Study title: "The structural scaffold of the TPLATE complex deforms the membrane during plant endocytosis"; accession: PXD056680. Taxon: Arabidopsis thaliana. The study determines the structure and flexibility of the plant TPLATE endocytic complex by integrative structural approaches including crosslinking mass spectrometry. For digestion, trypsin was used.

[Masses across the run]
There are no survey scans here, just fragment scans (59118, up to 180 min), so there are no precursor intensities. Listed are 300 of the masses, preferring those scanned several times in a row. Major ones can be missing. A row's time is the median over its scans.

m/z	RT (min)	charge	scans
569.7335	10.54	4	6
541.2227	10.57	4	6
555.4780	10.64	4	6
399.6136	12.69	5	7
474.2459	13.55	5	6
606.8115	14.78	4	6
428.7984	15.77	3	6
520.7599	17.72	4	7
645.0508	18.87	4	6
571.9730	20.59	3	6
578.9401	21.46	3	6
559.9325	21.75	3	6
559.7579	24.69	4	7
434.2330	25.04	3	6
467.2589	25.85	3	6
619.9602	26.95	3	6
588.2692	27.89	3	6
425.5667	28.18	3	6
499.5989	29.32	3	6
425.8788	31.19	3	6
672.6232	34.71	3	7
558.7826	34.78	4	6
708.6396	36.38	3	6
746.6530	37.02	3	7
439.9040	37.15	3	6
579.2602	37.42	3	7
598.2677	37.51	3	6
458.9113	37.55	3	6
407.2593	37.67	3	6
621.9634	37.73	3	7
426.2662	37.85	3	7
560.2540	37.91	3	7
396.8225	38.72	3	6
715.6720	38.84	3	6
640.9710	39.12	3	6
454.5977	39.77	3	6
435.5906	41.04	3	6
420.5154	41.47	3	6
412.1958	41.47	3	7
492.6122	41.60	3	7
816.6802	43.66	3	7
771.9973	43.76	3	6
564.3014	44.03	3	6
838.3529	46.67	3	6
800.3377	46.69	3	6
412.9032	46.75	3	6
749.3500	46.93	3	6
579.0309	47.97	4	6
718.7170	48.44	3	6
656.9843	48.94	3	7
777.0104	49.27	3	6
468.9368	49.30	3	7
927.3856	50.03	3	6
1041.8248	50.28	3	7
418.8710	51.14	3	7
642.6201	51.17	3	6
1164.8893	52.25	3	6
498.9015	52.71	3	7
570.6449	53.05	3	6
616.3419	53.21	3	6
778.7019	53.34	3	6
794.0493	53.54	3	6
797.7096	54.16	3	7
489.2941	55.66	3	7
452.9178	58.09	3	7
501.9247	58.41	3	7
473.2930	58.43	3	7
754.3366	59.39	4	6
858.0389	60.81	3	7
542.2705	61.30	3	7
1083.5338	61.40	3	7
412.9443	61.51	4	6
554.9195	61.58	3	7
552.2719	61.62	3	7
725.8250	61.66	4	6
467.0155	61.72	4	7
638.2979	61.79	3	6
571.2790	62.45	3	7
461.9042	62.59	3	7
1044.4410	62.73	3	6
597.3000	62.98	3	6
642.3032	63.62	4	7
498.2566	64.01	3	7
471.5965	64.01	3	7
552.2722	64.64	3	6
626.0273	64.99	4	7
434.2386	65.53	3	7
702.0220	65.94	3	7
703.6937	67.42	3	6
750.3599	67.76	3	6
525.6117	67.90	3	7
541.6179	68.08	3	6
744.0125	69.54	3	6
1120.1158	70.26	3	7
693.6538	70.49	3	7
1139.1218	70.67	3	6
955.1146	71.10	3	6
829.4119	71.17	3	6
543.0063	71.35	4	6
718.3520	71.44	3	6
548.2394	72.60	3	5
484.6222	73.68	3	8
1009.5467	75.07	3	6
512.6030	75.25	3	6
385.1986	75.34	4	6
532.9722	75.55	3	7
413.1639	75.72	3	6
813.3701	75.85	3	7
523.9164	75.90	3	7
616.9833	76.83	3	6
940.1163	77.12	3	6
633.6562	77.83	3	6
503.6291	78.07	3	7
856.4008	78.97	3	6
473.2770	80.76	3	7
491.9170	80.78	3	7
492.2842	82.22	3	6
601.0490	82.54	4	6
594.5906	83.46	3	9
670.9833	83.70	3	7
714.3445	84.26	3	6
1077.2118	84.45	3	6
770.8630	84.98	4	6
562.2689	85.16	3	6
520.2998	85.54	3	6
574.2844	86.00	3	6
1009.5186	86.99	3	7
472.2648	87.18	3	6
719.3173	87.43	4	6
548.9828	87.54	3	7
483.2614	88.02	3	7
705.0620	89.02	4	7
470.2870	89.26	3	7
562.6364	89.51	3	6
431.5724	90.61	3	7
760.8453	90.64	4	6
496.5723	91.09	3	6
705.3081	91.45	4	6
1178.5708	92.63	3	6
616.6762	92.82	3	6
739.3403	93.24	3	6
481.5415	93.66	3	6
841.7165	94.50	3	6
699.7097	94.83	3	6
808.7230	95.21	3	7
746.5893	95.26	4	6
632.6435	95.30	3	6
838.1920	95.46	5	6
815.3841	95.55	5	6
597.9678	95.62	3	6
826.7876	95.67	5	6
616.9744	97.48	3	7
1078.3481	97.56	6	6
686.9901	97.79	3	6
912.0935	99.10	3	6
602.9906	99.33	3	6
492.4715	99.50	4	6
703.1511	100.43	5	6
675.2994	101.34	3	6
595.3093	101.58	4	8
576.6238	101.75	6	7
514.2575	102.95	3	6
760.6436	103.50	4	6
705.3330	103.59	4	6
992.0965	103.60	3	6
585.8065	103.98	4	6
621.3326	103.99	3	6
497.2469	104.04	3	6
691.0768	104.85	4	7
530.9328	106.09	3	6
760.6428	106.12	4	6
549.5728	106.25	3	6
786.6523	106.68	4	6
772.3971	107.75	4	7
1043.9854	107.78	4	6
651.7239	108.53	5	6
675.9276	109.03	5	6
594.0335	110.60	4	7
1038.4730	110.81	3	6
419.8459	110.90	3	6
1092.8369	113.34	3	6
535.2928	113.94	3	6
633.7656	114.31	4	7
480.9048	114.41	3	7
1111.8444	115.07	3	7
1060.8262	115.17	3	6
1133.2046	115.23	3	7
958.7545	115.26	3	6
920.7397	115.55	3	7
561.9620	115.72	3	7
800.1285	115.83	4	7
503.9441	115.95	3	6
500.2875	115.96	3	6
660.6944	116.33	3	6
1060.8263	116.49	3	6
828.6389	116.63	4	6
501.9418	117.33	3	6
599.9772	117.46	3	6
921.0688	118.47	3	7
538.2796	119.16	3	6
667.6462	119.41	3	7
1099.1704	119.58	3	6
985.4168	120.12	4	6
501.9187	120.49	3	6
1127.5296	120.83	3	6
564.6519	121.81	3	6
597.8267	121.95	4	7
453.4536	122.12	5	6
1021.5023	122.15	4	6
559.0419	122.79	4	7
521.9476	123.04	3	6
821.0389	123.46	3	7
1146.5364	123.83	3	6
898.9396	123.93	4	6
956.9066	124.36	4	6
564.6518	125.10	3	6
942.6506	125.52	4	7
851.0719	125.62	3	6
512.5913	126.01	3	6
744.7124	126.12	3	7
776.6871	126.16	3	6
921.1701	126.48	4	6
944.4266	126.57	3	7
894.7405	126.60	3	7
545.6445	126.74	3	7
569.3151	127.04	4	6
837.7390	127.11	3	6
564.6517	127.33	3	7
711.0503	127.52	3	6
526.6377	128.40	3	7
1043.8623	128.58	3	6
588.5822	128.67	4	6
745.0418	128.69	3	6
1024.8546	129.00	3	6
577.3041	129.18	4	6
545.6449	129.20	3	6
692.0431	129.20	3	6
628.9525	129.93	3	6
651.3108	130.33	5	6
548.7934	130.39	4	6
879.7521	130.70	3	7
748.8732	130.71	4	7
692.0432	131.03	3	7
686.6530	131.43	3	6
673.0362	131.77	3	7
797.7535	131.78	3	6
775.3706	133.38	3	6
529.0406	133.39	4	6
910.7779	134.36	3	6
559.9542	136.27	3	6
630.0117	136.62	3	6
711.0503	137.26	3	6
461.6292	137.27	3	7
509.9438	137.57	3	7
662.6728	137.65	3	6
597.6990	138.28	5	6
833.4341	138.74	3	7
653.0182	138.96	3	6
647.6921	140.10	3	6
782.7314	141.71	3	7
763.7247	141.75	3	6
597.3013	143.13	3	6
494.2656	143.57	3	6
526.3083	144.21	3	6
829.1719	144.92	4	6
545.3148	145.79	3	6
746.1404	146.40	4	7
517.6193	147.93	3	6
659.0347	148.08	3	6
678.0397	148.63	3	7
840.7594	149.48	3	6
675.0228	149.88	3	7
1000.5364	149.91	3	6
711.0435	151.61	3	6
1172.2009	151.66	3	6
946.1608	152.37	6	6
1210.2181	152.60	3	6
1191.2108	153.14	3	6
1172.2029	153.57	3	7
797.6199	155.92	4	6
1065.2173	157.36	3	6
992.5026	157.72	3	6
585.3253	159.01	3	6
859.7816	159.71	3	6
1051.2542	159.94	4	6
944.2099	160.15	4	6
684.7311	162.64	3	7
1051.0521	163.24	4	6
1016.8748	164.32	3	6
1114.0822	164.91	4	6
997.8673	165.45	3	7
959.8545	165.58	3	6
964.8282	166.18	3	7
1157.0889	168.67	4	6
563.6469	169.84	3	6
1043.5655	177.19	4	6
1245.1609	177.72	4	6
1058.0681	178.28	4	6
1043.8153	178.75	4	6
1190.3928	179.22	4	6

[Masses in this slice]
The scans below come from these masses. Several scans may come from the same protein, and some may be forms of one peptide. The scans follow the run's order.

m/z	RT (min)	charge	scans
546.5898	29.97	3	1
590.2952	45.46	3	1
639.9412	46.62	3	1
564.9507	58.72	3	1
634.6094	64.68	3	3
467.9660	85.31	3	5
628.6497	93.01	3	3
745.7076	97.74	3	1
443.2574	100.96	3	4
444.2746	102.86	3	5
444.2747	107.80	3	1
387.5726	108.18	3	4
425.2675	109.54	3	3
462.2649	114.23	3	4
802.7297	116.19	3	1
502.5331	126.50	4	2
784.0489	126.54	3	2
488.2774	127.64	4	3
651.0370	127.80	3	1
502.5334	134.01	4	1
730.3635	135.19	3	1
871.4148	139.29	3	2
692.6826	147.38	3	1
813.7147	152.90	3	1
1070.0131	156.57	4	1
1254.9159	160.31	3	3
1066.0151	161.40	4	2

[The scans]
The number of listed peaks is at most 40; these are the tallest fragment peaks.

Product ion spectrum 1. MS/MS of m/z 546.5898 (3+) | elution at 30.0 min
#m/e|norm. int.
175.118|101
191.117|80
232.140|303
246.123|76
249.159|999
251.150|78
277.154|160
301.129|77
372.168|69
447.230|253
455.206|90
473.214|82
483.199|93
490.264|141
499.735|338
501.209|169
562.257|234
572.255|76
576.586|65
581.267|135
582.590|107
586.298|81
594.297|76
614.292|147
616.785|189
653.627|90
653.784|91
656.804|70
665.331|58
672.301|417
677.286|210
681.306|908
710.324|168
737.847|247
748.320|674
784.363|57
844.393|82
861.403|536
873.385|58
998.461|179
First choice: YIEAYHLADTNDGR [99%]
Protein: Protein TPLATE (TPLATE, F4J8D3)
Fragment annotation: 175.118 is y1, 232.140 is y2, 562.257 is y5, 677.286 is y6, 748.320 is y7, 861.403 is y8, 998.461 is y9, 499.735 is y9 2+, 581.267 is y10 2+, 616.785 is y11 2+, 681.306 is y12 2+, 737.847 is y13 2+, 277.154 is b2, 672.301 is y12-H2O 2+, 249.159 is a2, 251.150 is HL internal, 301.129 is YH internal, 372.168 is AYH internal, 501.209 is EAYH internal

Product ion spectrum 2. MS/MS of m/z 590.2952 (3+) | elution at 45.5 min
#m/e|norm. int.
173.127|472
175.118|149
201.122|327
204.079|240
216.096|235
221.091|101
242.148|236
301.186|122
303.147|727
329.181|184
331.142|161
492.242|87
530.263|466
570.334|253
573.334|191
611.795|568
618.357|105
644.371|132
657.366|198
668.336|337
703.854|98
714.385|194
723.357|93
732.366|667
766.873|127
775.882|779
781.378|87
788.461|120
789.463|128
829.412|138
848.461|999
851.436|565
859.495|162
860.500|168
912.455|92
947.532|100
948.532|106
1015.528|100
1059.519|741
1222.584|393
First choice: GLSGALYFMDGSPQAVR [90%]
Protein: Protein TPLATE (TPLATE, F4J8D3)
Fragment annotation: 175.118 is y1, 570.334 is y5, 657.366 is y6, 329.181 is y6 2+, 714.385 is y7, 829.412 is y8

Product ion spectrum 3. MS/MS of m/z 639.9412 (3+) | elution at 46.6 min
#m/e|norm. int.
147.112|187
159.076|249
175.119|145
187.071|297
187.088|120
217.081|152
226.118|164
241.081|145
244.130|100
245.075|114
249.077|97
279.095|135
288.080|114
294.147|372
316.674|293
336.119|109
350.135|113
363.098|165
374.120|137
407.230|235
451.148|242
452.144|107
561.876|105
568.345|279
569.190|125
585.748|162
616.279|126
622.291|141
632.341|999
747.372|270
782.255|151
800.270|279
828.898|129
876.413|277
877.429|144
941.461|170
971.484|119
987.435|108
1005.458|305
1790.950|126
First choice: GEYDGDYIEEDPQIM[Oxidation]K [99%]
Protein: Protein TPLATE (TPLATE, F4J8D3)
Fragment annotation: 147.112 is y1, 294.147 is y2, 407.230 is y3, 632.341 is y5, 316.674 is y5 2+, 747.372 is y6, 876.413 is y7, 1005.458 is y8, 187.071 is b2, 350.135 is b3, 800.270 is b7, 568.345 is y5-CH4SO, 987.435 is y8-H2O, 782.255 is b7-H2O, 159.076 is a2, 217.081 is ED-CO internal, 226.118 is PQ internal, 245.075 is ED internal, 279.095 is YD internal, 288.080 is DGD internal, 336.119 is YDG internal, 374.120 is EED internal, 451.148 is YDGD internal

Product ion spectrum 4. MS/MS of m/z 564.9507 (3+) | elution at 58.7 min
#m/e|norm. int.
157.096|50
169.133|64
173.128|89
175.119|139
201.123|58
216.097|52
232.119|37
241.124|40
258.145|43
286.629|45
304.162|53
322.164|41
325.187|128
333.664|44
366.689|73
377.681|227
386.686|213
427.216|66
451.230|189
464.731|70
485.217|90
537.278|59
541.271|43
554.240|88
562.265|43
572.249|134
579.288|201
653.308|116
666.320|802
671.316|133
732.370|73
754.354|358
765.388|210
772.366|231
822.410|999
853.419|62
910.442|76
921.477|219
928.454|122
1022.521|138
First choice: PVQC[Carbamidomethyl]SVTVGVSQFER [99%]
Protein: Protein TPLATE (TPLATE, F4J8D3)
Fragment annotation: 175.119 is y1, 304.162 is y2, 451.230 is y3, 579.288 is y4, 666.320 is y5, 333.664 is y5 2+, 765.388 is y6, 822.410 is y7, 921.477 is y8, 1022.521 is y9, 325.187 is b3, 485.217 is b4, 572.249 is b5, 671.316 is b6, 772.366 is b7, 928.454 is b9, 562.265 is y4-NH3, 554.240 is b5-H2O, 653.308 is b6-H2O, 754.354 is b7-H2O, 853.419 is b8-H2O, 910.442 is b9-H2O, 169.133 is a2, 157.096 is VG internal, 173.128 is VT-CO internal, 201.123 is VT internal, 216.097 is SQ internal, 258.145 is TVG internal

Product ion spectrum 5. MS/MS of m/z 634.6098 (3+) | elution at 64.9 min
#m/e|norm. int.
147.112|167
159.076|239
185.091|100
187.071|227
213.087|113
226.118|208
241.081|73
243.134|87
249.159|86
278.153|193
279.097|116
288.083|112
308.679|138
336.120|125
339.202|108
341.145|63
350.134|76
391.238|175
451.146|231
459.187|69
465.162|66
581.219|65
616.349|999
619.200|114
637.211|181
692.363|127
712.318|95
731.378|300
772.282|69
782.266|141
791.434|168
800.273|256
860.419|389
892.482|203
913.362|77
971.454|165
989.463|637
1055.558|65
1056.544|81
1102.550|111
Compared with scan 3, the neutral mass is about 15.99 Da lighter. Shared peaks include scan 3's b2, b3, b7 and y1. Shifted by that mass, divided by the ion's charge: scan 3's y2 to 278.153, y3 to 391.238, y5 to 616.349, y5 2+ to 308.679, y6 to 731.378.
First choice: GEYDGDYIEEDPQIMK [99%]
Protein: Protein TPLATE (TPLATE, F4J8D3)
Fragment annotation: 147.112 is y1, 278.153 is y2, 391.238 is y3, 616.349 is y5, 308.679 is y5 2+, 731.378 is y6, 860.419 is y7, 989.463 is y8, 1102.550 is y9, 187.071 is b2, 350.134 is b3, 465.162 is b4, 637.211 is b6, 800.273 is b7, 913.362 is b8, 971.454 is y8-H2O, 619.200 is b6-H2O, 782.266 is b7-H2O, 159.076 is a2, 772.282 is a7, 185.091 is DP-CO internal, 213.087 is DP internal, 226.118 is PQ internal, 243.134 is IE internal, 279.097 is YD internal, 288.083 is DGD internal, 336.120 is YDG internal, 339.202 is PQI internal, 341.145 is DPQ internal, 451.146 is YDGD internal

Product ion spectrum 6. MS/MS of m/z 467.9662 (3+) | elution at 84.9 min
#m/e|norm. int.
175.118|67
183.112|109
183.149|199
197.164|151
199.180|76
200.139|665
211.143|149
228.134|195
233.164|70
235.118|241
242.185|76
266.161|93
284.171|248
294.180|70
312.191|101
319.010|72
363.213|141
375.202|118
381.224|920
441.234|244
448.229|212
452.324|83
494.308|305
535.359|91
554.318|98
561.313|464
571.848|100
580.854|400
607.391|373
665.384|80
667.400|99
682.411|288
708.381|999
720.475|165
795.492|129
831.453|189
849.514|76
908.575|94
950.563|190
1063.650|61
First choice: KIPLTELLLPHK [99%]
Protein: Protein TPLATE (TPLATE, F4J8D3)
Fragment annotation: 284.171 is y2, 381.224 is y3, 494.308 is y4, 607.391 is y5, 720.475 is y6, 849.514 is y7, 950.563 is y8, 1063.650 is y9, 580.854 is y10 2+, 242.185 is b2, 452.324 is b4, 682.411 is b6, 795.492 is b7, 908.575 is b8, 266.161 is y2-H2O, 363.213 is y3-H2O, 571.848 is y10-H2O 2+, 535.359 is b5-H2O, 665.384 is b6-NH3, 183.149 is IP-CO internal, 211.143 is IP internal, 235.118 is PH internal, 294.180 is PLT-H2O internal, 312.191 is PLT internal, 441.234 is PLTE internal, 554.318 is PLTEL internal, 667.400 is PLTELL internal

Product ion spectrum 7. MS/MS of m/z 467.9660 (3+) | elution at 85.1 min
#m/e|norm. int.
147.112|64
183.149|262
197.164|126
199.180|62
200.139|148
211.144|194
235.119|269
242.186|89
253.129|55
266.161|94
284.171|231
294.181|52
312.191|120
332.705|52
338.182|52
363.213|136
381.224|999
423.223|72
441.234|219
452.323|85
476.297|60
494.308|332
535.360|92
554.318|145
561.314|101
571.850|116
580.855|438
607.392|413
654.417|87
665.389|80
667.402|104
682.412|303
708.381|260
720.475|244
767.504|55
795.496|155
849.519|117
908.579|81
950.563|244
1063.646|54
The same precursor as scan 6 and at about the same time. Recurring here: scan 6's y3, y4, y5, y6, y7, y8, y9 and y10 2+.
First choice: KIPLTELLLPHK [99%]
Protein: Protein TPLATE (TPLATE, F4J8D3)
Fragment annotation: 147.112 is y1, 284.171 is y2, 381.224 is y3, 494.308 is y4, 607.392 is y5, 720.475 is y6, 849.519 is y7, 950.563 is y8, 1063.646 is y9, 580.855 is y10 2+, 242.186 is b2, 452.323 is b4, 682.412 is b6, 795.496 is b7, 908.579 is b8, 266.161 is y2-H2O, 363.213 is y3-H2O, 476.297 is y4-H2O, 571.850 is y10-H2O 2+, 535.360 is b5-H2O, 665.389 is b6-NH3, 332.705 is b6-H2O 2+, 654.417 is a6, 767.504 is a7, 183.149 is IP-CO internal, 211.144 is IP internal, 235.119 is PH internal, 294.181 is PLT-H2O internal, 312.191 is PLT internal, 441.234 is PLTE internal, 554.318 is PLTEL internal, 667.402 is PLTELL internal

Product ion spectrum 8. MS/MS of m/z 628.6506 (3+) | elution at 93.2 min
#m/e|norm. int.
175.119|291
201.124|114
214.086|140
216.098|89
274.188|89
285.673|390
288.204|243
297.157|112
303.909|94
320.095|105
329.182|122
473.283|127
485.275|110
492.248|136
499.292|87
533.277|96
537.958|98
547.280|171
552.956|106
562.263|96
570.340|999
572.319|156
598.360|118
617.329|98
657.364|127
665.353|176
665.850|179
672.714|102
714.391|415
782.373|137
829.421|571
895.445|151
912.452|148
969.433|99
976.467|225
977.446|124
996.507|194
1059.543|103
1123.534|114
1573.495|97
Compared with scan 2, this peptide measures about 115.07 Da heavier. The peaks in common include scan 2's y1, y5, y6, y6 2+, y7 and y8.
First choice: VGLSGALYFM[Oxidation]DGSPQAVR [99%]
Protein: Protein TPLATE (TPLATE, F4J8D3)
Fragment annotation: 175.119 is y1, 274.188 is y2, 473.283 is y4, 570.340 is y5, 285.673 is y5 2+, 657.364 is y6, 329.182 is y6 2+, 714.391 is y7, 829.421 is y8, 976.467 is y9, 1123.534 is y10, 562.263 is y10 2+, 485.275 is b6, 598.360 is b7, 912.452 is y9-CH4SO, 201.124 is LS internal, 216.098 is SGA internal, 297.157 is PQA internal, 320.095 is M[Oxidation]DG internal

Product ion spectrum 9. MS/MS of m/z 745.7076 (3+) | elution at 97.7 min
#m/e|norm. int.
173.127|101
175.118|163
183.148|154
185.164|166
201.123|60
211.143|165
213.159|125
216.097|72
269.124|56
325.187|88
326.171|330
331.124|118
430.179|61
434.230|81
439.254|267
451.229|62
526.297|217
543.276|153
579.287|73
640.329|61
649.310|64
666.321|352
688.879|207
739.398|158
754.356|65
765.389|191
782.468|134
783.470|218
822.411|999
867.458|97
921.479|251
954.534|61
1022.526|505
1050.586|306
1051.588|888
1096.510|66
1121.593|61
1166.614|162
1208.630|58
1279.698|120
Relative to scan 4, this peptide measures about 542.27 Da heavier. The peaks in common include that scan's y1, y3, y4, y5, y6, y7, y8 and y9. Shifted by that mass: scan 4's b3 to 867.458 (b8 here).
First choice: LVSQDPVQC[Carbamidomethyl]SVTVGVSQFER [99%]
Protein: Protein TPLATE (TPLATE, F4J8D3)
Fragment annotation: 175.118 is y1, 451.229 is y3, 579.287 is y4, 666.321 is y5, 765.389 is y6, 822.411 is y7, 921.479 is y8, 1022.526 is y9, 1121.593 is y10, 1208.630 is y11, 213.159 is b2, 543.276 is b5, 640.329 is b6, 739.398 is b7, 867.458 is b8, 1096.510 is b10-H2O, 185.164 is a2, 173.127 is VT-CO internal, 201.123 is VT internal, 216.097 is SQ internal, 325.187 is PVQ internal, 331.124 is SQD internal

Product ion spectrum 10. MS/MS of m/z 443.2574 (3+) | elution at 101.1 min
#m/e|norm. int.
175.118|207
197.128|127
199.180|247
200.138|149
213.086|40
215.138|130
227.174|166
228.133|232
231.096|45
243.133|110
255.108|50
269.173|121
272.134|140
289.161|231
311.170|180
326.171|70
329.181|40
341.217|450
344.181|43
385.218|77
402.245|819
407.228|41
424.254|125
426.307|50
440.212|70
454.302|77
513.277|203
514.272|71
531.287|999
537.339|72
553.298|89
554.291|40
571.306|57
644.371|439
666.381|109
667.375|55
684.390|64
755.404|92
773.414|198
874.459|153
First choice: IINLTELELNR [99%]
Protein: Protein TPLATE (TPLATE, F4J8D3)
Fragment annotation: 175.118 is y1, 289.161 is y2, 402.245 is y3, 531.287 is y4, 644.371 is y5, 773.414 is y6, 874.459 is y7, 227.174 is b2, 341.217 is b3, 454.302 is b4, 684.390 is b6, 272.134 is y2-NH3, 385.218 is y3-NH3, 513.277 is y4-H2O, 755.404 is y6-H2O, 537.339 is b5-H2O, 666.381 is b6-H2O, 199.180 is a2, 426.307 is a4, 197.128 is LT-H2O internal, 200.138 is IN-CO internal, 213.086 is TE-H2O internal, 215.138 is LT internal, 228.133 is IN internal, 231.096 is TE internal, 243.133 is EL internal, 311.170 is NLT-H2O internal, 326.171 is LTE-H2O internal, 329.181 is NLT internal, 344.181 is LTE internal

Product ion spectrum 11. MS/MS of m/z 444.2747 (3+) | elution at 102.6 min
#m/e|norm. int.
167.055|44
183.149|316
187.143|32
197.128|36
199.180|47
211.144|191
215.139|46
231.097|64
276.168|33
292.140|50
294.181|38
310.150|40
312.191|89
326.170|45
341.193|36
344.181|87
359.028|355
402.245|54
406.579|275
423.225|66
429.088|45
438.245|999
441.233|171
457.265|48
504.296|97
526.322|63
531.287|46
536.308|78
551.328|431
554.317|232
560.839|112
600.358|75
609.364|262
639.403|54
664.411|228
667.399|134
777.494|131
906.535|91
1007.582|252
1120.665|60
First choice: IPLTELLLPH[Carbamidomethyl]K [75%]
Protein: Protein TPLATE (TPLATE, F4J8D3), if the peptide is right
Fragment annotation: 341.193 is y2, 438.245 is y3, 551.328 is y4, 276.168 is y4 2+, 664.411 is y5, 777.494 is y6, 906.535 is y7, 1007.582 is y8, 504.296 is y8 2+, 1120.665 is y9, 560.839 is y9 2+, 609.364 is y10 2+, 406.579 is y10 3+, 211.144 is b2, 554.317 is b5, 667.399 is b6, 600.358 is y10-H2O 2+, 536.308 is b5-H2O, 183.149 is a2, 526.322 is a5, 639.403 is a6, 187.143 is LT-CO internal, 197.128 is LT-H2O internal, 215.139 is LT internal, 231.097 is TE internal, 292.140 is PH[Carbamidomethyl] internal, 294.181 is PLT-H2O internal, 312.191 is PLT internal, 326.170 is LTE-H2O internal, 344.181 is LTE internal, 441.233 is PLTE internal, 457.265 is LTEL internal

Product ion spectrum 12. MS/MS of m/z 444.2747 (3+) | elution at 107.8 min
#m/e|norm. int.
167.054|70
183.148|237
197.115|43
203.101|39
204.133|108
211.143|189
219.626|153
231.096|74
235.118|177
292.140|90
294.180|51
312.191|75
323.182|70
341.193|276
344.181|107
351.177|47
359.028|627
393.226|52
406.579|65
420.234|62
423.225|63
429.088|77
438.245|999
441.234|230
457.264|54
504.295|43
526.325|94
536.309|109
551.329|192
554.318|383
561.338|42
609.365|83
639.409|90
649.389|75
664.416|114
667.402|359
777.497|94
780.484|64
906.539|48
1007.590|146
First choice: IPLTELLLPH[Carbamidomethyl]K [70%]
Protein: Protein TPLATE (TPLATE, F4J8D3), if the peptide is right
Fragment annotation: 341.193 is y2, 438.245 is y3, 219.626 is y3 2+, 551.329 is y4, 664.416 is y5, 777.497 is y6, 906.539 is y7, 1007.590 is y8, 504.295 is y8 2+, 609.365 is y10 2+, 406.579 is y10 3+, 211.143 is b2, 554.318 is b5, 667.402 is b6, 780.484 is b7, 323.182 is y2-H2O, 420.234 is y3-H2O, 536.309 is b5-H2O, 649.389 is b6-H2O, 183.148 is a2, 526.325 is a5, 639.409 is a6, 203.101 is TE-CO internal, 231.096 is TE internal, 292.140 is PH[Carbamidomethyl] internal, 294.180 is PLT-H2O internal, 312.191 is PLT internal, 344.181 is LTE internal, 441.234 is PLTE internal, 457.264 is LTEL internal

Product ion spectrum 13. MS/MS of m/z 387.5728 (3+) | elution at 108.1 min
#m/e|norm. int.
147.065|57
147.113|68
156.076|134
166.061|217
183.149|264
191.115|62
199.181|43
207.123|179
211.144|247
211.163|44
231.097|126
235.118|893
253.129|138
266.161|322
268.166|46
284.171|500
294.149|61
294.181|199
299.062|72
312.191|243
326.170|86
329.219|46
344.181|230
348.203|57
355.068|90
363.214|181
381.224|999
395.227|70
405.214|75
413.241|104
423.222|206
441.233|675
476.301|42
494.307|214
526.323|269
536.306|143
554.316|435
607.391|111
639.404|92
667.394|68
Compared with scan 7, this peptide measures about 241.18 Da lighter. Shared peaks include scan 7's y1, y2, y3, y4 and y5. Moved by the same mass: scan 7's b4 to 211.144 (b2 here), b6 to 441.233 (b4 here), b7 to 554.316 (b5 here), b8 to 667.394 (b6 here).
First choice: PLTELLLPHK [99%]
Protein: Protein TPLATE (TPLATE, F4J8D3)
Fragment annotation: 147.113 is y1, 284.171 is y2, 381.224 is y3, 191.115 is y3 2+, 494.307 is y4, 607.391 is y5, 211.144 is b2, 312.191 is b3, 441.233 is b4, 554.316 is b5, 667.394 is b6, 266.161 is y2-H2O, 363.214 is y3-H2O, 294.181 is b3-H2O, 423.222 is b4-H2O, 536.306 is b5-H2O, 183.149 is a2, 413.241 is a4, 526.323 is a5, 639.404 is a6, 207.123 is PH-CO internal, 231.097 is TE internal, 235.118 is PH internal, 326.170 is LTE-H2O internal, 344.181 is LTE internal, 348.203 is LPH internal

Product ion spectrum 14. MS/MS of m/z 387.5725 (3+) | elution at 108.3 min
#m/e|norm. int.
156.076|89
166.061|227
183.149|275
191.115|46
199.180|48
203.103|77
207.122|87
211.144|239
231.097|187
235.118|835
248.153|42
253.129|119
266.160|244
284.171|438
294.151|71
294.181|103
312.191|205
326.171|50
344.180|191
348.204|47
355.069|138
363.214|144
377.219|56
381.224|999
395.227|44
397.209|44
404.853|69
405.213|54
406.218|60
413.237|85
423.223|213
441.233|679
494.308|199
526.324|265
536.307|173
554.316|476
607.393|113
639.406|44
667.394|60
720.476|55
Same precursor as scan 13 and at about the same time. Shared peaks include that scan's b3, b4, b5, y2, y3, y3 2+, y4 and y5.
First choice: PLTELLLPHK [99%]
Protein: Protein TPLATE (TPLATE, F4J8D3)
Fragment annotation: 284.171 is y2, 381.224 is y3, 191.115 is y3 2+, 494.308 is y4, 607.393 is y5, 720.476 is y6, 211.144 is b2, 312.191 is b3, 441.233 is b4, 554.316 is b5, 266.160 is y2-H2O, 363.214 is y3-H2O, 294.181 is b3-H2O, 423.223 is b4-H2O, 536.307 is b5-H2O, 183.149 is a2, 413.237 is a4, 526.324 is a5, 203.103 is TE-CO internal, 207.122 is PH-CO internal, 231.097 is TE internal, 235.118 is PH internal, 326.171 is LTE-H2O internal, 344.180 is LTE internal, 348.204 is LPH internal

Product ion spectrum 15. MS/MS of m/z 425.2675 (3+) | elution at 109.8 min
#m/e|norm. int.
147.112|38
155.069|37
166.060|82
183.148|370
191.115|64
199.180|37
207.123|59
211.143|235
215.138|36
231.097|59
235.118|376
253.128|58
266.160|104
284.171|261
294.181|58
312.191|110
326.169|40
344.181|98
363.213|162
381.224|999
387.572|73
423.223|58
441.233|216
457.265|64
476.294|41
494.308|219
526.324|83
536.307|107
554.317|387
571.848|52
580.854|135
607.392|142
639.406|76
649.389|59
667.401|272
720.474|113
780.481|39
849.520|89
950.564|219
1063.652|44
Against scan 13, the neutral mass is about 113.08 Da heavier. Shared peaks include that scan's y1, y2, y3, y3 2+, y4 and y5. Moved by the same mass: scan 13's b4 to 554.317 (b5 here), b5 to 667.401 (b6 here), b6 to 780.481 (b7 here).
First choice: IPLTELLLPHK [99%]
Protein: Protein TPLATE (TPLATE, F4J8D3)
Fragment annotation: 147.112 is y1, 284.171 is y2, 381.224 is y3, 191.115 is y3 2+, 494.308 is y4, 607.392 is y5, 720.474 is y6, 849.520 is y7, 950.564 is y8, 1063.652 is y9, 580.854 is y10 2+, 387.572 is y10 3+, 211.143 is b2, 554.317 is b5, 667.401 is b6, 780.481 is b7, 266.160 is y2-H2O, 363.213 is y3-H2O, 476.294 is y4-H2O, 571.848 is y10-H2O 2+, 536.307 is b5-H2O, 649.389 is b6-H2O, 183.148 is a2, 526.324 is a5, 639.406 is a6, 207.123 is PH-CO internal, 215.138 is LT internal, 231.097 is TE internal, 235.118 is PH internal, 294.181 is PLT-H2O internal, 312.191 is PLT internal, 326.169 is LTE-H2O internal, 344.181 is LTE internal, 441.233 is PLTE internal, 457.265 is LTEL internal

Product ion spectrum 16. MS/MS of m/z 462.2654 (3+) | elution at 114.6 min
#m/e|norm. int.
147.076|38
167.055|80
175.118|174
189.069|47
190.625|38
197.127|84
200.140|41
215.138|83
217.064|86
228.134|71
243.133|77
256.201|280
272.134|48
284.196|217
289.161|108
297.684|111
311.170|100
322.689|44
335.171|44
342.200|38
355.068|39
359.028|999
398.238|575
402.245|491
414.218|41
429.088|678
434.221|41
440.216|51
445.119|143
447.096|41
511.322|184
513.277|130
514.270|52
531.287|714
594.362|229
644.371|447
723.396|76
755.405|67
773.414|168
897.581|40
Against scan 10, the neutral mass is about 57.02 Da heavier. The peaks in common include that scan's y1, y2, y3, y4, y5 and y6. Shifted by that mass: scan 10's b2 to 284.196, b3 to 398.238, b4 to 511.322.
First choice: [Carbamidomethyl]-IINLTELELNR [75%]
Protein: Protein TPLATE (TPLATE, F4J8D3), if the peptide is right
Fragment annotation: 175.118 is y1, 289.161 is y2, 402.245 is y3, 531.287 is y4, 644.371 is y5, 322.689 is y5 2+, 773.414 is y6, 284.196 is b2, 398.238 is b3, 511.322 is b4, 272.134 is y2-NH3, 513.277 is y4-H2O, 755.405 is y6-H2O, 594.362 is b5-H2O, 723.396 is b6-H2O, 256.201 is a2, 197.127 is LT-H2O internal, 200.140 is IN-CO internal, 215.138 is LT internal, 228.134 is IN internal, 243.133 is EL internal

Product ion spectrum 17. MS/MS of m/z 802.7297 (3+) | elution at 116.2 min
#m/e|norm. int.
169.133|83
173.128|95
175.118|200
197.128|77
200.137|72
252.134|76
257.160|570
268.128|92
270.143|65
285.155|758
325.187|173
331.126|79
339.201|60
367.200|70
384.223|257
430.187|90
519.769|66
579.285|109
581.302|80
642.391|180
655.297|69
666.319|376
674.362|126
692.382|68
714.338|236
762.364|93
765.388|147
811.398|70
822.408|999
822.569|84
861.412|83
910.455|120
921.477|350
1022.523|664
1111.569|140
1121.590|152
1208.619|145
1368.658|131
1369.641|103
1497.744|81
Compared with scan 9, the neutral mass is about 171.07 Da heavier. Shared peaks include that scan's y4, y5, y6, y7, y8, y9, y10 and y11. Shifted by that mass: scan 9's b2 to 384.223 (b3 here), b5 to 714.338 (b6 here), b6 to 811.398 (b7 here), b7 to 910.455 (b8 here).
First choice: [Carbamidomethyl]-NLVSQDPVQC[Carbamidomethyl]SVTVGVSQFER [65%]
Protein: Protein TPLATE (TPLATE, F4J8D3), if the peptide is right
Fragment annotation: 175.118 is y1, 579.285 is y4, 666.319 is y5, 765.388 is y6, 822.408 is y7, 921.477 is y8, 1022.523 is y9, 1121.590 is y10, 1208.619 is y11, 1368.658 is y12, 285.155 is b2, 384.223 is b3, 714.338 is b6, 811.398 is b7, 910.455 is b8, 268.128 is b2-NH3, 367.200 is b3-NH3, 581.302 is b5-H2O, 257.160 is a2, 169.133 is PV-CO internal, 197.128 is PV internal, 325.187 is PVQ internal, 331.126 is SQD internal

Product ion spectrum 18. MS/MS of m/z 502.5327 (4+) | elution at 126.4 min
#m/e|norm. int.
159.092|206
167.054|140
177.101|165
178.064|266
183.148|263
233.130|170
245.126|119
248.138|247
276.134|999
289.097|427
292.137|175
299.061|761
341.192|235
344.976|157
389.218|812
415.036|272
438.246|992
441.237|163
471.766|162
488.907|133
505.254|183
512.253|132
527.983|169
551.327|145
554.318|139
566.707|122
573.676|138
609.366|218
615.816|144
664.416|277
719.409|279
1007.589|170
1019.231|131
First choice: C[Carbamidomethyl]QPYKIPLTELLLPH[Carbamidomethyl]K [75%]
Protein: Protein TPLATE (TPLATE, F4J8D3), if the peptide is right
Fragment annotation: 341.192 is y2, 438.246 is y3, 551.327 is y4, 664.416 is y5, 1007.589 is y8, 609.366 is y10 2+, 573.676 is y14 3+, 289.097 is b2, 615.816 is b10 2+, 389.218 is PYK internal, 441.237 is PLTE internal, 554.318 is PLTEL internal

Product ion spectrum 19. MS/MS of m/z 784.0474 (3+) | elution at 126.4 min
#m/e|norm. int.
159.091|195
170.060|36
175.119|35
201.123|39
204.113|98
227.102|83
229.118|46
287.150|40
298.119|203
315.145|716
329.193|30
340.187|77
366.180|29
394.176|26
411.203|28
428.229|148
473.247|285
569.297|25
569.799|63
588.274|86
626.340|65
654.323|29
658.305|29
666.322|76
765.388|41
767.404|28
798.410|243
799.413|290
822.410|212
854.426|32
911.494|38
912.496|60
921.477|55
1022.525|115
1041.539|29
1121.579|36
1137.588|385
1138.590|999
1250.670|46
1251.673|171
Against scan 9, the neutral mass is about 115.02 Da heavier. Shared peaks include that scan's y1, y5, y6, y7, y8 and y9. Moved by the same mass: scan 9's b5 to 658.305 (b6 here), b7 to 854.426 (b8 here).
First choice: N[Deamidated]LVSQDPVQC[Carbamidomethyl]SVTVGVSQFER [95%]
Protein: Protein TPLATE (TPLATE, F4J8D3)
Fragment annotation: 175.119 is y1, 666.322 is y5, 765.388 is y6, 822.410 is y7, 921.477 is y8, 1022.525 is y9, 229.118 is b2, 658.305 is b6, 854.426 is b8, 201.123 is a2

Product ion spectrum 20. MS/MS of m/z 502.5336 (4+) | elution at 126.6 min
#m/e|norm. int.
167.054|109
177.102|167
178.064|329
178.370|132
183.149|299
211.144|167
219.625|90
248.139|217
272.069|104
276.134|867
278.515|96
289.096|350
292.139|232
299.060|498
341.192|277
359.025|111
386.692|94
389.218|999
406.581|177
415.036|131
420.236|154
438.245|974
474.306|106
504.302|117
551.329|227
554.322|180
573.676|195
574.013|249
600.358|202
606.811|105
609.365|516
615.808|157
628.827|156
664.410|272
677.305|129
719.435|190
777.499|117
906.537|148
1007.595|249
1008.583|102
First choice: C[Carbamidomethyl]QPYKIPLTELLLPH[Carbamidomethyl]K [75%]
Protein: Protein TPLATE (TPLATE, F4J8D3), if the peptide is right
Fragment annotation: 341.192 is y2, 438.245 is y3, 219.625 is y3 2+, 551.329 is y4, 664.410 is y5, 777.499 is y6, 906.537 is y7, 1007.595 is y8, 504.302 is y8 2+, 609.365 is y10 2+, 406.581 is y10 3+, 573.676 is y14 3+, 289.096 is b2, 677.305 is b5, 615.808 is b10 2+, 420.236 is y3-H2O, 600.358 is y10-H2O 2+, 272.069 is b2-NH3, 386.692 is b6-H2O 2+, 606.811 is b10-H2O 2+, 183.149 is IP-CO internal, 211.144 is IP internal, 292.139 is PH[Carbamidomethyl] internal, 389.218 is PYK internal, 574.013 is y14 3+ iso1

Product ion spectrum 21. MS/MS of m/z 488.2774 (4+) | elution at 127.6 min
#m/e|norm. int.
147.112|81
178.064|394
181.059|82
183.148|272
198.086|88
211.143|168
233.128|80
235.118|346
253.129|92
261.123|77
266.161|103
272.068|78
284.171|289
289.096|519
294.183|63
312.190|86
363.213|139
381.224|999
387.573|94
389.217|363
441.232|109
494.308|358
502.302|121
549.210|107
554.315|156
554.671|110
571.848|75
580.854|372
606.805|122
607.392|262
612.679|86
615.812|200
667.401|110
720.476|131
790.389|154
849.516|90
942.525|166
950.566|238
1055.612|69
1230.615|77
Relative to scan 6, this peptide measures about 548.20 Da heavier. The peaks in common include that scan's y2, y3, y4, y5, y6, y7, y8 and y10 2+. Moved by the same mass: that scan's b2 to 790.389 (b6 here), b6 to 1230.615 (b10 here).
First choice: C[Carbamidomethyl]QPYKIPLTELLLPHK [99%]
Protein: Protein TPLATE (TPLATE, F4J8D3)
Fragment annotation: 147.112 is y1, 284.171 is y2, 381.224 is y3, 494.308 is y4, 607.392 is y5, 720.476 is y6, 849.516 is y7, 950.566 is y8, 580.854 is y10 2+, 387.573 is y10 3+, 554.671 is y14 3+, 289.096 is b2, 549.210 is b4, 790.389 is b6, 1230.615 is b10, 615.812 is b10 2+, 266.161 is y2-H2O, 363.213 is y3-H2O, 571.848 is y10-H2O 2+, 272.068 is b2-NH3, 606.805 is b10-H2O 2+, 183.148 is IP-CO internal, 211.143 is IP internal, 233.128 is PY-CO internal, 235.118 is PH internal, 261.123 is PY internal, 312.190 is PLT internal, 389.217 is PYK internal, 441.232 is PLTE internal, 502.302 is PYKI internal, 554.315 is PLTEL internal, 667.401 is PLTELL internal

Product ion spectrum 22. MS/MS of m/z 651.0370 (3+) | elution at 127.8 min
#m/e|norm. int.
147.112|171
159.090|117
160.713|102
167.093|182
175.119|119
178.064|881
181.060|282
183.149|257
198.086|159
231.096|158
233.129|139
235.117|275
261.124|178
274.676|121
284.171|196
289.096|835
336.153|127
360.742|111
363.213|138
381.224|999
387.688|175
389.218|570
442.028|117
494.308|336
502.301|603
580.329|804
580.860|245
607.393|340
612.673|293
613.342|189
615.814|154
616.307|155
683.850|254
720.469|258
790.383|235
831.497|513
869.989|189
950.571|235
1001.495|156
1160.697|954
First choice: C[Carbamidomethyl]QPYKIPLTELLLPHK as its M+1 isotope [99%]
Protein: Protein TPLATE (TPLATE, F4J8D3)
Fragment annotation: 147.112 is y1, 284.171 is y2, 381.224 is y3, 494.308 is y4, 607.393 is y5, 720.469 is y6, 360.742 is y6 2+, 950.571 is y8, 1160.697 is y10, 580.860 is y10 2+, 831.497 is y14 2+, 289.096 is b2, 790.383 is b6, 615.814 is b10 2+, 363.213 is y3-H2O, 231.096 is TE internal, 233.129 is PY-CO internal, 235.117 is PH internal, 261.124 is PY internal, 389.218 is PYK internal, 502.301 is PYKI internal

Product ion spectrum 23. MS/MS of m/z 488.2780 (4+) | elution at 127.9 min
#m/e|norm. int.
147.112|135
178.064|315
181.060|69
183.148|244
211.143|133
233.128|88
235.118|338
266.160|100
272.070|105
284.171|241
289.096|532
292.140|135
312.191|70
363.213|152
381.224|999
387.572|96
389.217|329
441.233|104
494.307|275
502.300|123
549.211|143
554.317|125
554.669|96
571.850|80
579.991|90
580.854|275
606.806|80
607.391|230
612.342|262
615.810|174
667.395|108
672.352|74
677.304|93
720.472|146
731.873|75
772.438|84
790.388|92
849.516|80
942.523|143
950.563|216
The same precursor as scan 21 and at about the same time. The peaks in common include scan 21's y4, y5, y6, y7, y8, y10 2+, y10 3+ and y14 3+.
First choice: C[Carbamidomethyl]QPYKIPLTELLLPHK [99%]
Protein: Protein TPLATE (TPLATE, F4J8D3)
Fragment annotation: 147.112 is y1, 284.171 is y2, 381.224 is y3, 494.307 is y4, 607.391 is y5, 720.472 is y6, 849.516 is y7, 950.563 is y8, 580.854 is y10 2+, 387.572 is y10 3+, 554.669 is y14 3+, 289.096 is b2, 549.211 is b4, 677.304 is b5, 790.388 is b6, 615.810 is b10 2+, 672.352 is b11 2+, 266.160 is y2-H2O, 363.213 is y3-H2O, 571.850 is y10-H2O 2+, 272.070 is b2-NH3, 606.806 is b10-H2O 2+, 183.148 is IP-CO internal, 211.143 is IP internal, 235.118 is PH internal, 312.191 is PLT internal, 389.217 is PYK internal, 441.233 is PLTE internal, 502.300 is PYKI internal, 554.317 is PLTEL internal

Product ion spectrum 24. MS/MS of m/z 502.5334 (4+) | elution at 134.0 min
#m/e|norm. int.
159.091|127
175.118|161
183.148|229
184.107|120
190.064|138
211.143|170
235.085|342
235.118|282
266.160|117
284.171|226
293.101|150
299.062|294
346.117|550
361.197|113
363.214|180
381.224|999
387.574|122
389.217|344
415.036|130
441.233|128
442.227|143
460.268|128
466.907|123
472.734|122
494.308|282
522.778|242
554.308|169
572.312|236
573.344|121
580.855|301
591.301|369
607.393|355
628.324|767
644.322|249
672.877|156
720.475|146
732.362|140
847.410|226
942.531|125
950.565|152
Against scan 23, the neutral mass is about 57.02 Da heavier. The peaks in common include scan 23's y2, y3, y4, y5, y6, y8, y10 2+ and y10 3+. Shifted by that mass, divided by the ion's charge: that scan's b2 to 346.117, b6 to 847.410, b10 2+ to 644.322.
First choice: [Carbamidomethyl]-C[Carbamidomethyl]QPYKIPLTELLLPHK [70%]
Protein: Protein TPLATE (TPLATE, F4J8D3), if the peptide is right
Fragment annotation: 284.171 is y2, 381.224 is y3, 494.308 is y4, 607.393 is y5, 720.475 is y6, 950.565 is y8, 580.855 is y10 2+, 387.574 is y10 3+, 346.117 is b2, 847.410 is b6, 472.734 is b7 2+, 644.322 is b10 2+, 266.160 is y2-H2O, 363.214 is y3-H2O, 190.064 is a1, 183.148 is IP-CO internal, 211.143 is IP internal, 235.118 is PH internal, 389.217 is PYK internal, 441.233 is PLTE internal

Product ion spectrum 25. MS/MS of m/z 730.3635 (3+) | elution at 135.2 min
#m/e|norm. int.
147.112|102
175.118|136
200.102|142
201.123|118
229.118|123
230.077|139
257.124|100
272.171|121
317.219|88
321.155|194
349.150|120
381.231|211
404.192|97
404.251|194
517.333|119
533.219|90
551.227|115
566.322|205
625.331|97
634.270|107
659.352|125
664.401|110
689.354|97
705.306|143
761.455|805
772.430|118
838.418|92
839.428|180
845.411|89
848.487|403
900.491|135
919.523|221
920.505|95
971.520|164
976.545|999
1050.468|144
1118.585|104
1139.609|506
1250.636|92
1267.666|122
First choice: GSGFMATAAQQYGASPFLSGLK [99%]
Protein: Protein TPLATE (TPLATE, F4J8D3)
Fragment annotation: 147.112 is y1, 317.219 is y3, 404.251 is y4, 517.333 is y5, 664.401 is y6, 761.455 is y7, 381.231 is y7 2+, 848.487 is y8, 919.523 is y9, 976.545 is y10, 1139.609 is y11, 1267.666 is y12, 349.150 is b4, 551.227 is b6, 1050.468 is b11, 1250.636 is y12-NH3, 625.331 is y12-H2O 2+, 689.354 is y13-H2O 2+, 533.219 is b6-H2O, 634.270 is b7-H2O, 705.306 is b8-H2O, 321.155 is a4, 200.102 is AQ internal, 201.123 is LS internal, 257.124 is QQ internal

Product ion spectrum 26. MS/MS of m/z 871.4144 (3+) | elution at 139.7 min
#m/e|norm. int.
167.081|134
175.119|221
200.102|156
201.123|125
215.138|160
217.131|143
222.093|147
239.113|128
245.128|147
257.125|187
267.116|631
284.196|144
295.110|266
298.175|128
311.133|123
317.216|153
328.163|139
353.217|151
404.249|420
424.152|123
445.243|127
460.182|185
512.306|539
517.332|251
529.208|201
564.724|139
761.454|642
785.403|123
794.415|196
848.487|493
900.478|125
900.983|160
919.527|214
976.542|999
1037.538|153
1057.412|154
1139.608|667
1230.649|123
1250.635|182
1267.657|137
Against scan 25, this peptide measures about 423.15 Da heavier. Shared peaks include that scan's y4, y5, y7, y8, y9, y10, y11 and y12.
First choice: MYEGSGFMATAAQQYGASPFLSGLK [90%]
Protein: Protein TPLATE (TPLATE, F4J8D3)
Fragment annotation: 317.216 is y3, 404.249 is y4, 517.332 is y5, 761.454 is y7, 848.487 is y8, 919.527 is y9, 976.542 is y10, 1139.608 is y11, 1267.657 is y12, 295.110 is b2, 424.152 is b3, 1250.635 is y12-NH3, 1057.412 is b10-H2O, 267.116 is a2, 200.102 is AQ internal, 201.123 is LS internal, 217.131 is PF-CO internal, 245.128 is PF internal, 257.125 is QQ internal, 445.243 is SPFL internal

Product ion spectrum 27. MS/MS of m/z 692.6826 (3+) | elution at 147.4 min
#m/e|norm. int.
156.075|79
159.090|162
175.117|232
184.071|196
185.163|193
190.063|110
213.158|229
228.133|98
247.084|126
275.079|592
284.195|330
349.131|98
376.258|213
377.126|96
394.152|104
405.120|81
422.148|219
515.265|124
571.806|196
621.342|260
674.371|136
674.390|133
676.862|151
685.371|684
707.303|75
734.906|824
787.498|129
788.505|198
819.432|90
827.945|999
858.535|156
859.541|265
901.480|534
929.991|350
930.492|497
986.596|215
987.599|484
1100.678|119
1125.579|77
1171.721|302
First choice: [Carbamidomethyl]-C[Carbamidomethyl]GFWVQVLYYPFRGAR [90%]
Protein: Protein TPLATE (TPLATE, F4J8D3)
Fragment annotation: 175.117 is y1, 515.265 is y8 2+, 571.806 is y9 2+, 621.342 is y10 2+, 685.371 is y11 2+, 734.906 is y12 2+, 827.945 is y13 2+, 901.480 is y14 2+, 929.991 is y15 2+, 275.079 is b2, 422.148 is b3, 707.303 is b5, 1125.579 is y9-NH3, 676.862 is y11-NH3 2+, 819.432 is y13-NH3 2+, 190.063 is a1, 247.084 is a2, 394.152 is a3, 185.163 is VL-CO internal, 213.158 is VL internal, 228.133 is VQ internal, 159.090 is imm W, 930.492 is y15 2+ iso1

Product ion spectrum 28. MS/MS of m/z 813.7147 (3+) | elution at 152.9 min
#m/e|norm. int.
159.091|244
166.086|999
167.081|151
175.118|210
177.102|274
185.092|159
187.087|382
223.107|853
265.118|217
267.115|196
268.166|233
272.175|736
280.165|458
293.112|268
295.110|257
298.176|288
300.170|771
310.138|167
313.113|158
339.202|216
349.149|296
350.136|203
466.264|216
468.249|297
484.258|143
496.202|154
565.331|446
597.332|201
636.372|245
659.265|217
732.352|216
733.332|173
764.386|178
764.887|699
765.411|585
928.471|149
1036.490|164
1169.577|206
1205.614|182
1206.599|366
First choice: LWPSLPAVAEYTGTYMYEGSGF [90%]
Protein: Protein TPLATE (TPLATE, F4J8D3)
Fragment annotation: 166.086 is y1, 223.107 is y2, 310.138 is y3, 496.202 is y5, 659.265 is y6, 300.170 is b2, 484.258 is b4, 597.332 is b5, 349.149 is y4-H2O, 272.175 is a2, 268.166 is PAV internal, 280.165 is PSL-H2O internal, 298.176 is PSL internal, 339.202 is PAVA internal, 350.136 is YEG internal, 466.264 is PSLPA internal, 565.331 is PSLPAV internal, 159.091 is imm W

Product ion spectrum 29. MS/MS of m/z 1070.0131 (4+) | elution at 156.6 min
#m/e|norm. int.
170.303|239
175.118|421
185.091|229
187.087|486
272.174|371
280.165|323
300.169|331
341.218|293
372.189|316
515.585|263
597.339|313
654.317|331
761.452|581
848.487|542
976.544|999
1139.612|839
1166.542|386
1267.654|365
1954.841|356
First choice: LWPSLPAVAEYTGTYMYEGSGFM[Oxidation]ATAAQQYGASPFLSGLK [30%] / LWPSLPAVAEYTGTYM[Oxidation]YEGSGFMATAAQQYGASPFLSGLK [30%]
The peaks do not settle the modification site.
Protein: Protein TPLATE (TPLATE, F4J8D3), if the peptide is right
Fragment annotation, assuming the first: 761.452 is y7, 848.487 is y8, 976.544 is y10, 1139.612 is y11, 1267.654 is y12, 300.169 is b2, 597.339 is b5, 272.174 is a2, 185.091 is PS internal, 372.189 is TAAQ internal

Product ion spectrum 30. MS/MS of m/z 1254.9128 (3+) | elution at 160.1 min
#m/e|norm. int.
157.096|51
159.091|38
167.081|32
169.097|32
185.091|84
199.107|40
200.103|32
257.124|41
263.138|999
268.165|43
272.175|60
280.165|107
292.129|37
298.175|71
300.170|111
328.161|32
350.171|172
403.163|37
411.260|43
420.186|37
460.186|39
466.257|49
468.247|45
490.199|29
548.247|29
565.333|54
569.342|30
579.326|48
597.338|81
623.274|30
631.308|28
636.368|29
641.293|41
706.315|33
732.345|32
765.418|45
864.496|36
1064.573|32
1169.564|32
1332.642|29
First choice: LWPSLPAVAEYTGTYMYEGSGFMATAAQQYGASPF [60%]
Protein: Protein TPLATE (TPLATE, F4J8D3), if the peptide is right
Fragment annotation: 263.138 is y2, 350.171 is y3, 641.293 is y6, 300.170 is b2, 597.338 is b5, 864.496 is b8, 1064.573 is b10, 579.326 is b5-H2O, 272.175 is a2, 569.342 is a5, 157.096 is PS-CO internal, 167.081 is PS-H2O internal, 169.097 is PA internal, 185.091 is PS internal, 200.103 is AQ internal, 257.124 is QQ internal, 268.165 is PAV internal, 280.165 is PSL-H2O internal, 292.129 is QY internal, 298.175 is PSL internal, 328.161 is AQQ internal, 420.186 is QQY internal, 468.247 is PAVAE internal, 565.333 is PSLPAV internal, 631.308 is PAVAEY internal, 159.091 is imm W

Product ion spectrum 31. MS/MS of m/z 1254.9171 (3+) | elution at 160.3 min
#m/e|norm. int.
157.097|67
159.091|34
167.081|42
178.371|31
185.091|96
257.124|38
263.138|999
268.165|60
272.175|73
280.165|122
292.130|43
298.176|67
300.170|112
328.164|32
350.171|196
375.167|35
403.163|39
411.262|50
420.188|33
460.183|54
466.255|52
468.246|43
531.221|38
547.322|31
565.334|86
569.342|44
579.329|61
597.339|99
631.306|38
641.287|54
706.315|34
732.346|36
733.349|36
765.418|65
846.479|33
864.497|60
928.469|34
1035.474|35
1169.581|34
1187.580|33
First choice: LWPSLPAVAEYTGTYMYEGSGFMATAAQQYGASPF [60%]
Protein: Protein TPLATE (TPLATE, F4J8D3), if the peptide is right
Fragment annotation: 263.138 is y2, 350.171 is y3, 641.287 is y6, 300.170 is b2, 597.339 is b5, 864.497 is b8, 579.329 is b5-H2O, 846.479 is b8-H2O, 272.175 is a2, 569.342 is a5, 157.097 is PS-CO internal, 167.081 is PS-H2O internal, 185.091 is PS internal, 257.124 is QQ internal, 268.165 is PAV internal, 280.165 is PSL-H2O internal, 292.130 is QY internal, 298.176 is PSL internal, 328.164 is AQQ internal, 375.167 is MATA internal, 420.188 is QQY internal, 468.246 is PAVAE internal, 565.334 is PSLPAV internal, 631.306 is PAVAEY internal, 159.091 is imm W

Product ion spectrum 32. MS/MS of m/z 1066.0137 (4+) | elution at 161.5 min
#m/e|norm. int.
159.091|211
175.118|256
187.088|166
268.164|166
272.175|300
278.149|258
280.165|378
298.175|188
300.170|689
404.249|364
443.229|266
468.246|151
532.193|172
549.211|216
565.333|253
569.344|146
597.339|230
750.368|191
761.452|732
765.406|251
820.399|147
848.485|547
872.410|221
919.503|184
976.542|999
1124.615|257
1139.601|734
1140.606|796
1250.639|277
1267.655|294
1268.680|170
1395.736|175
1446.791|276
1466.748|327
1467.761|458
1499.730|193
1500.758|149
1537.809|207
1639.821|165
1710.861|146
Relative to scan 26, this peptide measures about 1648.80 Da heavier. The peaks in common include scan 26's y4, y7, y8, y10, y11 and y12.
First choice: LWPSLPAVAEYTGTYMYEGSGFMATAAQQYGASPFLSGLK [90%]
Protein: Protein TPLATE (TPLATE, F4J8D3)
Fragment annotation: 404.249 is y4, 761.452 is y7, 848.485 is y8, 976.542 is y10, 1139.601 is y11, 1267.655 is y12, 1395.736 is y13, 1466.748 is y14, 1537.809 is y15, 300.170 is b2, 597.339 is b5, 1250.639 is y12-NH3, 272.175 is a2, 569.344 is a5, 268.164 is PAV internal, 280.165 is PSL-H2O internal, 298.175 is PSL internal, 468.246 is PAVAE internal, 565.333 is PSLPAV internal, 159.091 is imm W, 1140.606 is y11 iso1, 1467.761 is y14 iso1

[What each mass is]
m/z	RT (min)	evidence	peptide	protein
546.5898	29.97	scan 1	YIEAYHLADTNDGR	TPLATE
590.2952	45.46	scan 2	GLSGALYFMDGSPQAVR	TPLATE
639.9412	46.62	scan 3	GEYDGDYIEEDPQIM[Oxidation]K	TPLATE
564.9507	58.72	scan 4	PVQC[Carbamidomethyl]SVTVGVSQFER	TPLATE
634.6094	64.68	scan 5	GEYDGDYIEEDPQIMK	TPLATE
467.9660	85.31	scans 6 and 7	KIPLTELLLPHK	TPLATE
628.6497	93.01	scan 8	VGLSGALYFM[Oxidation]DGSPQAVR	TPLATE
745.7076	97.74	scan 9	LVSQDPVQC[Carbamidomethyl]SVTVGVSQFER	TPLATE
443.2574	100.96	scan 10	IINLTELELNR	TPLATE
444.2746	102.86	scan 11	IPLTELLLPH[Carbamidomethyl]K (uncertain)	TPLATE, if the peptide is right
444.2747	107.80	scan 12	IPLTELLLPH[Carbamidomethyl]K (uncertain)	TPLATE, if the peptide is right
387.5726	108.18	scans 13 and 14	PLTELLLPHK	TPLATE
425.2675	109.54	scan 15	IPLTELLLPHK	TPLATE
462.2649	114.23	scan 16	[Carbamidomethyl]-IINLTELELNR (uncertain)	TPLATE, if the peptide is right
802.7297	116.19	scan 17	[Carbamidomethyl]-NLVSQDPVQC[Carbamidomethyl]SVTVGVSQFER (uncertain)	TPLATE, if the peptide is right
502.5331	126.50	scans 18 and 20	C[Carbamidomethyl]QPYKIPLTELLLPH[Carbamidomethyl]K (uncertain)	TPLATE, if the peptide is right
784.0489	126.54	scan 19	N[Deamidated]LVSQDPVQC[Carbamidomethyl]SVTVGVSQFER	TPLATE
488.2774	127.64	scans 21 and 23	C[Carbamidomethyl]QPYKIPLTELLLPHK	TPLATE
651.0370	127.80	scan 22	C[Carbamidomethyl]QPYKIPLTELLLPHK as its M+1 isotope	TPLATE
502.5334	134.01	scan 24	[Carbamidomethyl]-C[Carbamidomethyl]QPYKIPLTELLLPHK (uncertain)	TPLATE, if the peptide is right
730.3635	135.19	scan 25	GSGFMATAAQQYGASPFLSGLK	TPLATE
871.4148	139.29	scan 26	MYEGSGFMATAAQQYGASPFLSGLK	TPLATE
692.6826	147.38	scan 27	[Carbamidomethyl]-C[Carbamidomethyl]GFWVQVLYYPFRGAR	TPLATE
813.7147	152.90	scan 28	LWPSLPAVAEYTGTYMYEGSGF	TPLATE
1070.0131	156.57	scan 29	LWPSLPAVAEYTGTYMYEGSGFM[Oxidation]ATAAQQYGASPFLSGLK (only a guess)	TPLATE, if the peptide is right
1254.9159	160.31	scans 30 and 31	LWPSLPAVAEYTGTYMYEGSGFMATAAQQYGASPF (uncertain)	TPLATE, if the peptide is right
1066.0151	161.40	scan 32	LWPSLPAVAEYTGTYMYEGSGFMATAAQQYGASPFLSGLK	TPLATE

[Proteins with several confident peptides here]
- Scans 1, 2, 3, 4, 5, 6, 7, 8, 9, 10, 13, 14, 15, 19, 21, 22, 23, 25, 26, 27, 28 and 32: 17 peptides of Protein TPLATE (TPLATE, F4J8D3). These scans cover residues 780-793, 800-810, 815-832, 836-888, 905-920 and 929-968 of its 1176 residues. Scans 11, 12, 16, 17, 18, 20, 24, 29, 30 and 31 may belong here too.